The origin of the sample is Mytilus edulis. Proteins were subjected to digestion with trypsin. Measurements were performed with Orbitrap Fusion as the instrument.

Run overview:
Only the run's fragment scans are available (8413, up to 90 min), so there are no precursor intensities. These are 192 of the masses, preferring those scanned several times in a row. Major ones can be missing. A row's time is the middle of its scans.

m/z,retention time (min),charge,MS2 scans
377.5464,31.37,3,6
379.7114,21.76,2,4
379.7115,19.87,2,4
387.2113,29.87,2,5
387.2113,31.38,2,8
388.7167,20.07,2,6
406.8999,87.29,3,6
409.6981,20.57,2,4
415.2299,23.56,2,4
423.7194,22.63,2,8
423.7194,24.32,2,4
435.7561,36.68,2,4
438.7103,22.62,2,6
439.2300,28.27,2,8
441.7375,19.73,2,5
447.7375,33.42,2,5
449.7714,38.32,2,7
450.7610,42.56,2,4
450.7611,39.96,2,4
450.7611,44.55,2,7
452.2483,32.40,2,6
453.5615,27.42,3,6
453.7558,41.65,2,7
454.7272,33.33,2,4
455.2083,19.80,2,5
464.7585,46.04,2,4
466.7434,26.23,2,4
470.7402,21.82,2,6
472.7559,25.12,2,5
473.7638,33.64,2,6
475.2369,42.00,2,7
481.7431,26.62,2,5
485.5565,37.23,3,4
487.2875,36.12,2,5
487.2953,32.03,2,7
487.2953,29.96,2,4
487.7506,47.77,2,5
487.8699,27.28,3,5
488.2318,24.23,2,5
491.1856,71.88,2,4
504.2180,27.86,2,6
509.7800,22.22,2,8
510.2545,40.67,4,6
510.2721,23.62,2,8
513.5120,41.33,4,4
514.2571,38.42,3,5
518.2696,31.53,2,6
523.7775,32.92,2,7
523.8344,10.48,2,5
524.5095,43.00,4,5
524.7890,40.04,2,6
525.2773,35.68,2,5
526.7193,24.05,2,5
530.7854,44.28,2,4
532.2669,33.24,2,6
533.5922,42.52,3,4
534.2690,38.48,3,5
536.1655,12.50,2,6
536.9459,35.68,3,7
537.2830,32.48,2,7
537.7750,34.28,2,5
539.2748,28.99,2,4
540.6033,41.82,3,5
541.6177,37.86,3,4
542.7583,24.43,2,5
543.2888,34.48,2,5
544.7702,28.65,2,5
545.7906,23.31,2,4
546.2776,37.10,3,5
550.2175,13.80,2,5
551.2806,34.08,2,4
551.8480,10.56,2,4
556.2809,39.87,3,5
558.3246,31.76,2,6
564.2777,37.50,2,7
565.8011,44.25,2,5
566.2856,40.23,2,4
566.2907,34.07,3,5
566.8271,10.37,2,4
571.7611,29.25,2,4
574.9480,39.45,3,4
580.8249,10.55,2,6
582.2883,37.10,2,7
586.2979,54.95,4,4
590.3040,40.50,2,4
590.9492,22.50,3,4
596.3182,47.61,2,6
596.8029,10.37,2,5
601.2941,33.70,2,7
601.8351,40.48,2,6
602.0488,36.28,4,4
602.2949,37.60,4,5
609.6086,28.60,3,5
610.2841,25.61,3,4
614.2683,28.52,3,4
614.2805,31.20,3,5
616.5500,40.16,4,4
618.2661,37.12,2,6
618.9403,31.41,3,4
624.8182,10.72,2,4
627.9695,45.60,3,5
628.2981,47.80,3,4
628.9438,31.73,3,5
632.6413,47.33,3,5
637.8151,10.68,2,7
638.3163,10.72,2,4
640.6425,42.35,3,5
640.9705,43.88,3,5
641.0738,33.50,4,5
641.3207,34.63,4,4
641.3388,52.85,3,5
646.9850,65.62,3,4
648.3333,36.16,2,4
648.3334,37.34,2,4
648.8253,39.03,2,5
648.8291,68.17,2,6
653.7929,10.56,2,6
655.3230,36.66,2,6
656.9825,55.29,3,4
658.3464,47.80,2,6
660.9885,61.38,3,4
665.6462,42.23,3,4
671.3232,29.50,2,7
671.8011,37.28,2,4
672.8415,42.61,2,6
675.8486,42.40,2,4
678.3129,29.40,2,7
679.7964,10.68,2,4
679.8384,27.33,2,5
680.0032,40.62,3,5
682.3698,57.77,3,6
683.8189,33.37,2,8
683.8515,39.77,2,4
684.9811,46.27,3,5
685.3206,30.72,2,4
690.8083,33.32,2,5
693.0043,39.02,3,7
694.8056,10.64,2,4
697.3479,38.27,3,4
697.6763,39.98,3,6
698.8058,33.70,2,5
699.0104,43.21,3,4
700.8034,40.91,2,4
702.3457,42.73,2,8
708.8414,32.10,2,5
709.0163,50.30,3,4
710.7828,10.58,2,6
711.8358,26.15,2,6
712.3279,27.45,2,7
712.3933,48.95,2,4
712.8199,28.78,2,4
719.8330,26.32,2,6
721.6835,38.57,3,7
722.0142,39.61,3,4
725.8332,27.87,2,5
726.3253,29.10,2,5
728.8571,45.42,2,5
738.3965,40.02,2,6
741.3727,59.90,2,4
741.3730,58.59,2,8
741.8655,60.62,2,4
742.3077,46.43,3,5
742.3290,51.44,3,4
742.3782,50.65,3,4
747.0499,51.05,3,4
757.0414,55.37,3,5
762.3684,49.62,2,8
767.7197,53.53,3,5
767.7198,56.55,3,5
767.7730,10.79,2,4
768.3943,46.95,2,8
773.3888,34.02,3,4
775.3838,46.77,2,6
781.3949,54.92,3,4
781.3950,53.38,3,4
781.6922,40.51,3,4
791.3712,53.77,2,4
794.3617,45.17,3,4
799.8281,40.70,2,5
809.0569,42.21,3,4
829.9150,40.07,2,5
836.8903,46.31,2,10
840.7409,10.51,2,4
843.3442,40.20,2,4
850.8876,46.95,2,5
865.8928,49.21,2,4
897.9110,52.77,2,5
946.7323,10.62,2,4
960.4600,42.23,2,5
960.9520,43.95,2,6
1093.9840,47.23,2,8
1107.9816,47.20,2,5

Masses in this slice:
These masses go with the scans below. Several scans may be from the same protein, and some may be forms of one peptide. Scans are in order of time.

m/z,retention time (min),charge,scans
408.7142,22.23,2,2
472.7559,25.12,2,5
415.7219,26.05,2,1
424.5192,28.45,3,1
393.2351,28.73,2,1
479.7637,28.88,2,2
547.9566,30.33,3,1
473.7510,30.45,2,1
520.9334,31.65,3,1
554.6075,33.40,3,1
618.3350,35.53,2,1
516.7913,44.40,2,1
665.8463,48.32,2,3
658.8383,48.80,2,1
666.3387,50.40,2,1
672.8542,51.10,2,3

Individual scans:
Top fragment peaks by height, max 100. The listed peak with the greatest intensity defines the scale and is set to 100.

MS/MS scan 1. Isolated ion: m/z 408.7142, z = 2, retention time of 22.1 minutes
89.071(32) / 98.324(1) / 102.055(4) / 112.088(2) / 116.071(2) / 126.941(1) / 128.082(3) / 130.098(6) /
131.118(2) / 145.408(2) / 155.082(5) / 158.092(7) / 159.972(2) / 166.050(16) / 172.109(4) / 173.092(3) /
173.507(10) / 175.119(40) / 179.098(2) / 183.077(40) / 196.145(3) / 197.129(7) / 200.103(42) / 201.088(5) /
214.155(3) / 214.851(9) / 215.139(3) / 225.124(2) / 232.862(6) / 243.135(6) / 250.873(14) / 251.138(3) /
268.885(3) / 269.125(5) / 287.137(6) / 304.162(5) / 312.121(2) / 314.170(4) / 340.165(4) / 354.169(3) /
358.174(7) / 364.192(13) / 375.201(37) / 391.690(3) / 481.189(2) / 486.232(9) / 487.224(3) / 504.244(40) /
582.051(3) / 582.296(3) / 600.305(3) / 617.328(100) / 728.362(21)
Putative peptide: AQLEAER (95%)
Marked peaks:
mz,ion
175.119,y(1)
304.162,y(2)
375.201,y(3)
504.244,y(4)
617.328,y(5)
200.103,b(2)
158.092,y(1)-NH3
287.137,y(2)-NH3
358.174,y(3)-NH3
486.232,y(4)-H2O
600.305,y(5)-NH3
728.362,y(6)-NH3
364.192,y(6)-H2O++
183.077,b(2)-NH3
172.109,a(2)
173.092,internal EA-CO
201.088,internal EA
215.139,internal LE-CO
225.124,internal LE-H2O
243.135,internal LE
314.170,internal LEA
102.055,imm. E
112.088,imm. R-NH3

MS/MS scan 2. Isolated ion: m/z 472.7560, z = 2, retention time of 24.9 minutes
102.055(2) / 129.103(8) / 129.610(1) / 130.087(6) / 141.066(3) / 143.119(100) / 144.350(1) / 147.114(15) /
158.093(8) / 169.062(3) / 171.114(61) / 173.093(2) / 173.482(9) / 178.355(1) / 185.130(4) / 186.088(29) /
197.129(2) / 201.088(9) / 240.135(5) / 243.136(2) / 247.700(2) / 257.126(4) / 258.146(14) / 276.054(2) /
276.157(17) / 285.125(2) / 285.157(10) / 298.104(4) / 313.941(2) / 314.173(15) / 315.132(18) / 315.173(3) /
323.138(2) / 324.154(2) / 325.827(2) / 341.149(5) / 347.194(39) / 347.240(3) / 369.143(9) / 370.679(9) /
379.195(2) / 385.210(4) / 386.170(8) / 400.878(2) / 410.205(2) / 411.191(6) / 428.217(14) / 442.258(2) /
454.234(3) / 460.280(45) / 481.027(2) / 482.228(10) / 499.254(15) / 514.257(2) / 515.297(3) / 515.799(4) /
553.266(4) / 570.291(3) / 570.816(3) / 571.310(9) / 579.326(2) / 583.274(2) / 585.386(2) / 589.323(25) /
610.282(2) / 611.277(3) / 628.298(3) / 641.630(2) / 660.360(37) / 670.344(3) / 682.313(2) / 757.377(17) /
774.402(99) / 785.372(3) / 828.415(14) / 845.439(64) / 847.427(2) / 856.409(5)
Putative peptide: VANAELAEK (99%)
Marked peaks:
mz,ion
147.114,y(1)
276.157,y(2)
347.194,y(3)
460.280,y(4)
589.323,y(5)
660.360,y(6)
774.402,y(7)
845.439,y(8)
171.114,b(2)
285.157,b(3)
129.103,y(1)-H2O
130.087,y(1)-NH3
258.146,y(2)-H2O
571.310,y(5)-H2O
757.377,y(7)-NH3
379.195,y(7)-NH3++
828.415,y(8)-NH3
143.119,a(2)
158.093,internal AN-CO
173.093,internal AE-CO
185.130,internal LA
186.088,internal AN
201.088,internal AE
243.136,internal EL
257.126,internal ANA
314.173,internal AEL
315.132,internal NAE
385.210,internal AELA
386.170,internal ANAE
428.217,internal NAEL
102.055,imm. E

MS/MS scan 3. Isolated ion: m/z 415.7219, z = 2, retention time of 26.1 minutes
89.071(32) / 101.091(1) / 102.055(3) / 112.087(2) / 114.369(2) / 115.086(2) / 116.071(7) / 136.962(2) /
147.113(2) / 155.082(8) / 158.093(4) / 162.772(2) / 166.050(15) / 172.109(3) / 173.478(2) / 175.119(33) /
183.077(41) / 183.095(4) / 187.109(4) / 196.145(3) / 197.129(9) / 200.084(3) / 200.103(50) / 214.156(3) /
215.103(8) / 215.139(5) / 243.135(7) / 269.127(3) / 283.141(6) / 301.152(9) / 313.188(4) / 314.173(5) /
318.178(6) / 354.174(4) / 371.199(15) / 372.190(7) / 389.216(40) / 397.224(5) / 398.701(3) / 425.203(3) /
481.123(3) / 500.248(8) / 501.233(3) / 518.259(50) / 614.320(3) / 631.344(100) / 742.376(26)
Relative to scan 1, this peptide measures about 14.02 Da heavier. Shared peaks include scan 1's b(2) and y(1). Shifted by that mass: scan 1's y(2) to 318.178, y(3) to 389.216, y(4) to 518.259, y(5) to 631.344.
Putative peptide: AQLEAE(me)R (90%)
Marked peaks:
mz,ion
175.119,y(1)
318.178,y(2)
389.216,y(3)
518.259,y(4)
631.344,y(5)
200.103,b(2)
313.188,b(3)
158.093,y(1)-NH3
301.152,y(2)-NH3
372.190,y(3)-NH3
500.248,y(4)-H2O
501.233,y(4)-NH3
614.320,y(5)-NH3
742.376,y(6)-NH3
183.077,b(2)-NH3
425.203,b(4)-NH3
172.109,a(2)
187.109,internal AE(me)-CO
215.103,internal AE(me)
215.139,internal LE-CO
243.135,internal LE
314.173,internal LEA
102.055,imm. E
112.087,imm. R-NH3

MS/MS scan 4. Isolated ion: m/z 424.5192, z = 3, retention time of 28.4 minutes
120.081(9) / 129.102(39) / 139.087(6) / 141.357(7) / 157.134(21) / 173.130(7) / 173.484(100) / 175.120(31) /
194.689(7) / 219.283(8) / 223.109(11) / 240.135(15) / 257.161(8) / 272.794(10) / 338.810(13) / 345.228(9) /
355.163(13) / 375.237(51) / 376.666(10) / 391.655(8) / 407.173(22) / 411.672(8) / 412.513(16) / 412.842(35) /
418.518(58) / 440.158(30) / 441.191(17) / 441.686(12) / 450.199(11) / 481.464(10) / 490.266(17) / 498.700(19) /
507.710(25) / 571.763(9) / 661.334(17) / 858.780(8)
Putative peptide: EKDEEIDSIR, carrying a calcium ion in place of two protons (+37.947 Da) at an undetermined site (90%)
Marked peaks:
mz,ion
175.120,y(1)
375.237,y(3)
490.266,y(4)
450.199,y(7)++
507.710,y(8)++
338.810,y(8)+++
571.763,y(9)++
391.655,b(6)++
441.191,y(7)-H2O++
441.686,y(7)-NH3++
498.700,y(8)-H2O++
240.135,b(2)-H2O
355.163,b(3)-H2O
440.158,b(7)-H2O++
418.518,p-H2O+++

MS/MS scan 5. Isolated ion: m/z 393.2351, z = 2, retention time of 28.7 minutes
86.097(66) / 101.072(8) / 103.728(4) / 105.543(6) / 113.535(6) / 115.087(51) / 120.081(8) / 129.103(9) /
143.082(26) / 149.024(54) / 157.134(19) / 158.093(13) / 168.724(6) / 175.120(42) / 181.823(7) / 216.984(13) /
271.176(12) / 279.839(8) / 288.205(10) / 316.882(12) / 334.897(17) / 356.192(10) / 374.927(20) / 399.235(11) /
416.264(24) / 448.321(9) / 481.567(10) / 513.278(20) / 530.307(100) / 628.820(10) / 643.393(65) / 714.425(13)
Putative peptide: AALNQLR (99%)
Marked peaks:
mz,ion
175.120,y(1)
288.205,y(2)
416.264,y(3)
530.307,y(4)
643.393,y(5)
714.425,y(6)
143.082,b(2)
158.093,y(1)-NH3
271.176,y(2)-NH3
399.235,y(3)-NH3
513.278,y(4)-NH3
115.087,a(2)
356.192,internal LNQ
86.097,imm. L/I
101.072,imm. Q

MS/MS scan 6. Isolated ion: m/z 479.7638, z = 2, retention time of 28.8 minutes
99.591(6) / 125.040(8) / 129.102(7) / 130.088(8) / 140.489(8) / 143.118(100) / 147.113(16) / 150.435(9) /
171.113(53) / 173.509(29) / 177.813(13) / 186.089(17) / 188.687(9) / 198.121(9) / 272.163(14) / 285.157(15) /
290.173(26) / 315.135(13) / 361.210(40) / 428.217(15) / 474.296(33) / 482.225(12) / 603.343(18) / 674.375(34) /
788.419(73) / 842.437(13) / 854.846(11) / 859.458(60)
Against scan 2, this peptide measures about 14.02 Da heavier. The peaks in common include scan 2's b(2), b(3) and y(1). Moved by the same mass: scan 2's y(2) to 290.173, y(3) to 361.210, y(4) to 474.296, y(5) to 603.343, y(6) to 674.375.
Putative peptide: VANAELAE(me)K (90%)
Marked peaks:
mz,ion
147.113,y(1)
290.173,y(2)
361.210,y(3)
474.296,y(4)
603.343,y(5)
674.375,y(6)
788.419,y(7)
859.458,y(8)
171.113,b(2)
285.157,b(3)
129.102,y(1)-H2O
130.088,y(1)-NH3
272.163,y(2)-H2O
842.437,y(8)-NH3
143.118,a(2)
186.089,internal AN
428.217,internal NAEL

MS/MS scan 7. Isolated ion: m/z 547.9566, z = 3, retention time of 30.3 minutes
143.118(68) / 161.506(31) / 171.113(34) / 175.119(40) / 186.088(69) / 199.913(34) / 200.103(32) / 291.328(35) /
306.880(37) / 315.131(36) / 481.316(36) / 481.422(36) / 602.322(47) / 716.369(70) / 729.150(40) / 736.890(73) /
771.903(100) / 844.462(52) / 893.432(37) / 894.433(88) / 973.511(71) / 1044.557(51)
Relative to scan 2, this peptide measures about 697.35 Da heavier. The peaks in common include that scan's b(2). Shifted by that mass: that scan's y(1) to 844.462 (y(7) here), y(2) to 973.511 (y(8) here), y(3) to 1044.557 (y(9) here).
Putative peptide: VANAELAEKNANLER (99%)
Marked peaks:
mz,ion
175.119,y(1)
602.322,y(5)
716.369,y(6)
844.462,y(7)
973.511,y(8)
1044.557,y(9)
771.903,y(14)++
171.113,b(2)
143.118,a(2)
186.088,internal AN
315.131,internal NAE

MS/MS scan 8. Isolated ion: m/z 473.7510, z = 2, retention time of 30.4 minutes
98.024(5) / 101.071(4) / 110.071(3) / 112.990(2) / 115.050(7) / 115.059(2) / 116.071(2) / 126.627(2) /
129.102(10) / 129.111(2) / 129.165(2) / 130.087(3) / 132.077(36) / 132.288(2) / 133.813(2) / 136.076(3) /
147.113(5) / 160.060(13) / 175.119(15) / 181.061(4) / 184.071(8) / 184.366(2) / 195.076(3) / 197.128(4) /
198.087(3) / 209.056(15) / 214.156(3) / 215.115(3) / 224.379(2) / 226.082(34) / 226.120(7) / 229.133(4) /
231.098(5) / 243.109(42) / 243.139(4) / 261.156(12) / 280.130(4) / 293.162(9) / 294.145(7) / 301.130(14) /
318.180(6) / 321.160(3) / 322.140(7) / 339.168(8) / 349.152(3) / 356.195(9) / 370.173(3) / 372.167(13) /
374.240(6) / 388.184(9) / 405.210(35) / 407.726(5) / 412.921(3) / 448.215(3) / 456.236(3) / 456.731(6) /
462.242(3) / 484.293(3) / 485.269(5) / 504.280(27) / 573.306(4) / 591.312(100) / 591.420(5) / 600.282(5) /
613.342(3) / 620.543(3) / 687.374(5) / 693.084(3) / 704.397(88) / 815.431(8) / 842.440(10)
Putative peptide: NQLSVSE(me)R (90%)
Marked peaks:
mz,ion
175.119,y(1)
318.180,y(2)
405.210,y(3)
504.280,y(4)
591.312,y(5)
704.397,y(6)
243.109,b(2)
356.195,b(3)
388.184,y(3)-NH3
573.306,y(5)-H2O
687.374,y(6)-NH3
815.431,y(7)-NH3
407.726,y(7)-H2O++
226.082,b(2)-NH3
339.168,b(3)-NH3
215.115,a(2)
231.098,internal SE(me)
101.071,imm. Q

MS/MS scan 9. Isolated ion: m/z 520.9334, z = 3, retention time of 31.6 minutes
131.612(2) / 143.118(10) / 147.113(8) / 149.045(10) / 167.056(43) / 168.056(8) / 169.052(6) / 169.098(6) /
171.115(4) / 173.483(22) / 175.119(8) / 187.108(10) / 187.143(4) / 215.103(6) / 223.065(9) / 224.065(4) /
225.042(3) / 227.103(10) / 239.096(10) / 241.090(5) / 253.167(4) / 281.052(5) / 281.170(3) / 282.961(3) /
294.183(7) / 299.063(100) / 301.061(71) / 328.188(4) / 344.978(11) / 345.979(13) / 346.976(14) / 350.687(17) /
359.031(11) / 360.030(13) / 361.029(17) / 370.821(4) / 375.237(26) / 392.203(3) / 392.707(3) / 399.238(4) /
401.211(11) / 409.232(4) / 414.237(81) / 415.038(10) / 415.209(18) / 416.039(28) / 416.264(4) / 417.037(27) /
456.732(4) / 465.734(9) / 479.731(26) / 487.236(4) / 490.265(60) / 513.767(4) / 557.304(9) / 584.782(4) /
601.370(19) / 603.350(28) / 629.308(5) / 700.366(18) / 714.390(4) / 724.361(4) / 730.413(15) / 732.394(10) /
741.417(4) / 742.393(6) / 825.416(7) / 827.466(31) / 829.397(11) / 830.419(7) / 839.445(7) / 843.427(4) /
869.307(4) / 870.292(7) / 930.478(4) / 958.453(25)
Compared with scan 4, the neutral mass is about 289.24 Da heavier. Recurring here: that scan's y(1), y(3) and y(4).
Putative peptide: LREK(cm)DEEIDSIR (75%)
Marked peaks:
mz,ion
175.119,y(1)
375.237,y(3)
490.265,y(4)
603.350,y(5)
732.394,y(6)
724.361,y(11)++
399.238,b(3)
700.366,b(5)
350.687,b(5)++
415.209,b(6)++
958.453,b(7)
479.731,b(7)++
843.427,y(7)-H2O
253.167,b(2)-NH3
584.782,b(9)-H2O++

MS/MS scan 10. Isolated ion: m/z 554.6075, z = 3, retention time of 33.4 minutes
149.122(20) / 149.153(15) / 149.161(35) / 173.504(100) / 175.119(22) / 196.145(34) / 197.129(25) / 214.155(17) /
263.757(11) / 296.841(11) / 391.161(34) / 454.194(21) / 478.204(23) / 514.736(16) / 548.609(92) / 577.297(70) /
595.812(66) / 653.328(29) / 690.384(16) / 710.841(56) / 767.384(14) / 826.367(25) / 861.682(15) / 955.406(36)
Putative peptide: QLDDTRN(deam)QLSVSER (60%); or QLDDTRNQ(deam)LSVSER (35%)
Same sequence; the site is what is uncertain.
Marked peaks, assuming the first:
mz,ion
175.119,y(1)
577.297,y(5)
690.384,y(6)
595.812,y(10)++
653.328,y(11)++
710.841,y(12)++
767.384,y(13)++
454.194,b(4)-H2O
826.367,b(7)-H2O
214.155,a(2)
548.609,p-H2O+++

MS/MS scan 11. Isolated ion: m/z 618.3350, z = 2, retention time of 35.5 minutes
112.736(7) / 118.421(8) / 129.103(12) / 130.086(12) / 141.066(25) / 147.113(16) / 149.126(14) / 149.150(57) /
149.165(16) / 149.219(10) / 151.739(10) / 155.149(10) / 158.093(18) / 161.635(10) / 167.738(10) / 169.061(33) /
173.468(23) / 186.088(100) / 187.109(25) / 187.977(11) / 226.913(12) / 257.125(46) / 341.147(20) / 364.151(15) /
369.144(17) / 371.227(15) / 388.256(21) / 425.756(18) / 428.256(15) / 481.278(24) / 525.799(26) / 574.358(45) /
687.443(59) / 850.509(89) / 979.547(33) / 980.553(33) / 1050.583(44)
Putative peptide: ANAEYLK(cm)QIK (75%)
Marked peaks:
mz,ion
147.113,y(1)
388.256,y(3)
574.358,y(4)
687.443,y(5)
850.509,y(6)
425.756,y(6)++
979.547,y(7)
1050.583,y(8)
525.799,y(8)++
186.088,b(2)
257.125,b(3)
129.103,y(1)-H2O
130.086,y(1)-NH3
371.227,y(3)-NH3
481.278,y(7)-H2O++
169.061,b(2)-NH3
369.144,b(4)-NH3
158.093,a(2)
364.151,internal AEY
980.553,y(7) iso1

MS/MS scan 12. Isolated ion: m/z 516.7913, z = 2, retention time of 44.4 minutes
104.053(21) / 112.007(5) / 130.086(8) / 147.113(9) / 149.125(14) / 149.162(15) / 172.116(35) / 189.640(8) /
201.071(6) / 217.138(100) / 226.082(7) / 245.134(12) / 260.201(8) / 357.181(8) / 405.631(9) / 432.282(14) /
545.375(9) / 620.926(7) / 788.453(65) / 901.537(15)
Putative peptide: MINELTALK (99%)
Marked peaks:
mz,ion
147.113,y(1)
260.201,y(2)
432.282,y(4)
545.375,y(5)
788.453,y(7)
901.537,y(8)
245.134,b(2)
130.086,y(1)-NH3
217.138,a(2)
357.181,internal INE
104.053,imm. M

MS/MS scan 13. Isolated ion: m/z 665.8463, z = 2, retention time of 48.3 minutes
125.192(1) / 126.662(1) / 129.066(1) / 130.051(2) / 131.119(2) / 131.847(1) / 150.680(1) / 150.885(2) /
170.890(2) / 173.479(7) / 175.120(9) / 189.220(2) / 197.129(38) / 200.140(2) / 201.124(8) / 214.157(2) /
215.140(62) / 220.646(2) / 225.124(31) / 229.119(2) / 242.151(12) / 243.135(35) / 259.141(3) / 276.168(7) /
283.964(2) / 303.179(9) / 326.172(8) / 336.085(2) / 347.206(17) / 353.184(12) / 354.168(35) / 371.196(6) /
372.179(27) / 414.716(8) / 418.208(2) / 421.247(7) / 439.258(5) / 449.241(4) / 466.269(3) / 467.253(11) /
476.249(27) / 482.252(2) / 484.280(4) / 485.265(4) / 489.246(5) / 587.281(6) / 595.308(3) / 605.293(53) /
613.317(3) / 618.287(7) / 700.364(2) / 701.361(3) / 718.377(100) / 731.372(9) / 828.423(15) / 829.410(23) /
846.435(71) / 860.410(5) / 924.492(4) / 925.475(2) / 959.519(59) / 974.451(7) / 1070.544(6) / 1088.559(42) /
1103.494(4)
Putative peptide: ELELQLEEATR (99%)
Marked peaks:
mz,ion
175.120,y(1)
276.168,y(2)
347.206,y(3)
476.249,y(4)
605.293,y(5)
718.377,y(6)
846.435,y(7)
959.519,y(8)
1088.559,y(9)
243.135,b(2)
372.179,b(3)
485.265,b(4)
613.317,b(5)
259.141,y(2)-NH3
587.281,y(5)-H2O
700.364,y(6)-H2O
828.423,y(7)-H2O
829.410,y(7)-NH3
414.716,y(7)-H2O++
1070.544,y(9)-H2O
225.124,b(2)-H2O
354.168,b(3)-H2O
467.253,b(4)-H2O
595.308,b(5)-H2O
215.140,a(2)
214.157,internal LQ-CO
242.151,internal LQ
353.184,internal ELQ-H2O
371.196,internal ELQ
484.280,internal LELQ

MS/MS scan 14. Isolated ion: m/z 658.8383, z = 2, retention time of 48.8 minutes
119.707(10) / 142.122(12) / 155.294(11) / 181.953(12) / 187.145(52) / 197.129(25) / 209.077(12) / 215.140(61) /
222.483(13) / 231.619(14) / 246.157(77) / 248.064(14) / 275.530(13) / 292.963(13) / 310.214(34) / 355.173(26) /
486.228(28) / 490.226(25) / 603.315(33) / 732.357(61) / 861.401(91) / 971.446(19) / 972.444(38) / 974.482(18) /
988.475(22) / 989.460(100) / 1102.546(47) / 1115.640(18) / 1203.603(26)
Putative peptide: ITIQQ(deam)ELEDAR (99%)
Marked peaks:
mz,ion
246.157,y(2)
490.226,y(4)
603.315,y(5)
732.357,y(6)
861.401,y(7)
989.460,y(8)
1102.546,y(9)
1203.603,y(10)
215.140,b(2)
971.446,y(8)-H2O
972.444,y(8)-NH3
486.228,y(8)-H2O++
197.129,b(2)-H2O
310.214,b(3)-H2O
187.145,a(2)

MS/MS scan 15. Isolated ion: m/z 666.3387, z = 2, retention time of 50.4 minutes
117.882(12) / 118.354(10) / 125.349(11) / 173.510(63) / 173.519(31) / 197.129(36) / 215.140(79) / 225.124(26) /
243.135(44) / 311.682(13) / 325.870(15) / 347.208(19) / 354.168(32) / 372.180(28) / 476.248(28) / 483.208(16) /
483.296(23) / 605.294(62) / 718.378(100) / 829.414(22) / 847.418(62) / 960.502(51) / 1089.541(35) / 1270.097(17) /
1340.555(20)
Compared with scan 13, the neutral mass is about 0.98 Da heavier. Recurring here: that scan's b(2), b(3), y(3), y(4), y(5) and y(6). Shifted by that mass: that scan's y(7) to 847.418, y(8) to 960.502, y(9) to 1089.541.
Putative peptide: ELELQ(deam)LEEATR (99%)
Marked peaks:
mz,ion
347.208,y(3)
476.248,y(4)
605.294,y(5)
718.378,y(6)
847.418,y(7)
960.502,y(8)
1089.541,y(9)
243.135,b(2)
372.180,b(3)
829.414,y(7)-H2O
225.124,b(2)-H2O
354.168,b(3)-H2O
215.140,a(2)

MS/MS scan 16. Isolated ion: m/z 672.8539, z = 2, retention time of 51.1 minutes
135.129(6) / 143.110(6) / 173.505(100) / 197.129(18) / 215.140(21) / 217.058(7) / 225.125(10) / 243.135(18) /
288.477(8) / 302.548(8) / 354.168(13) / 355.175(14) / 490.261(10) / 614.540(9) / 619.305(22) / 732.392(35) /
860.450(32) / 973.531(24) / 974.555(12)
Against scan 13, this peptide measures about 14.02 Da heavier. The peaks in common include that scan's b(2). Shifted by that mass: that scan's y(4) to 490.261, y(5) to 619.305, y(6) to 732.392, y(7) to 860.450, y(8) to 973.531.
Putative peptide: ELELQLEE(me)ATR (80%)
Marked peaks:
mz,ion
490.261,y(4)
619.305,y(5)
732.392,y(6)
860.450,y(7)
973.531,y(8)
243.135,b(2)
225.125,b(2)-H2O
354.168,b(3)-H2O
215.140,a(2)

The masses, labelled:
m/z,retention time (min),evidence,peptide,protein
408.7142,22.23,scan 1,AQLEAER,Paramyosin (A0A8S3RM96)
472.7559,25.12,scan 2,VANAELAEK,Paramyosin (A0A8S3RM96)
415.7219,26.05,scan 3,AQLEAE(me)R,Paramyosin (A0A8S3RM96)
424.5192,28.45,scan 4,EKDEEIDSIR + a calcium ion in place of two protons (+37.947 Da) (site open),Paramyosin (A0A8S3RM96)
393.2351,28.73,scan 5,AALNQLR,Paramyosin (A0A8S3RM96)
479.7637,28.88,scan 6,VANAELAE(me)K,Paramyosin (A0A8S3RM96)
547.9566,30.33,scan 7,VANAELAEKNANLER,Paramyosin (A0A8S3RM96)
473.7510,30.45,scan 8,NQLSVSE(me)R,Paramyosin (A0A8S3RM96)
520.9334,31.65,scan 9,LREK(cm)DEEIDSIR (uncertain),"Paramyosin (A0A8S3RM96), if the peptide is right"
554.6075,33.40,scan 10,QLDDTRN(deam)QLSVSER (site uncertain),Paramyosin (A0A8S3RM96)
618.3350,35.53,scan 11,ANAEYLK(cm)QIK (uncertain),"Paramyosin (A0A8S3RM96), if the peptide is right"
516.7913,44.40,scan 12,MINELTALK,Paramyosin (A0A8S3RM96)
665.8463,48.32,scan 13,ELELQLEEATR,Paramyosin (A0A8S3RM96)
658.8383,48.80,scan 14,ITIQQ(deam)ELEDAR,Paramyosin (A0A8S3RM96)
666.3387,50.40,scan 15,ELELQ(deam)LEEATR,Paramyosin (A0A8S3RM96)
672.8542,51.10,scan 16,ELELQLEE(me)ATR (uncertain),"Paramyosin (A0A8S3RM96), if the peptide is right"

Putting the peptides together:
- Scans 1, 2, 3, 4, 5, 6, 7, 8, 10, 12, 13, 14 and 15: 10 peptides of Paramyosin (MEDL_24660, A0A8S3RM96). These scans cover residues 412-426, 448-463, 489-495, 504-513, 579-603 and 606-616 of its 869 residues. Scans 9, 11 and 16 may belong here too.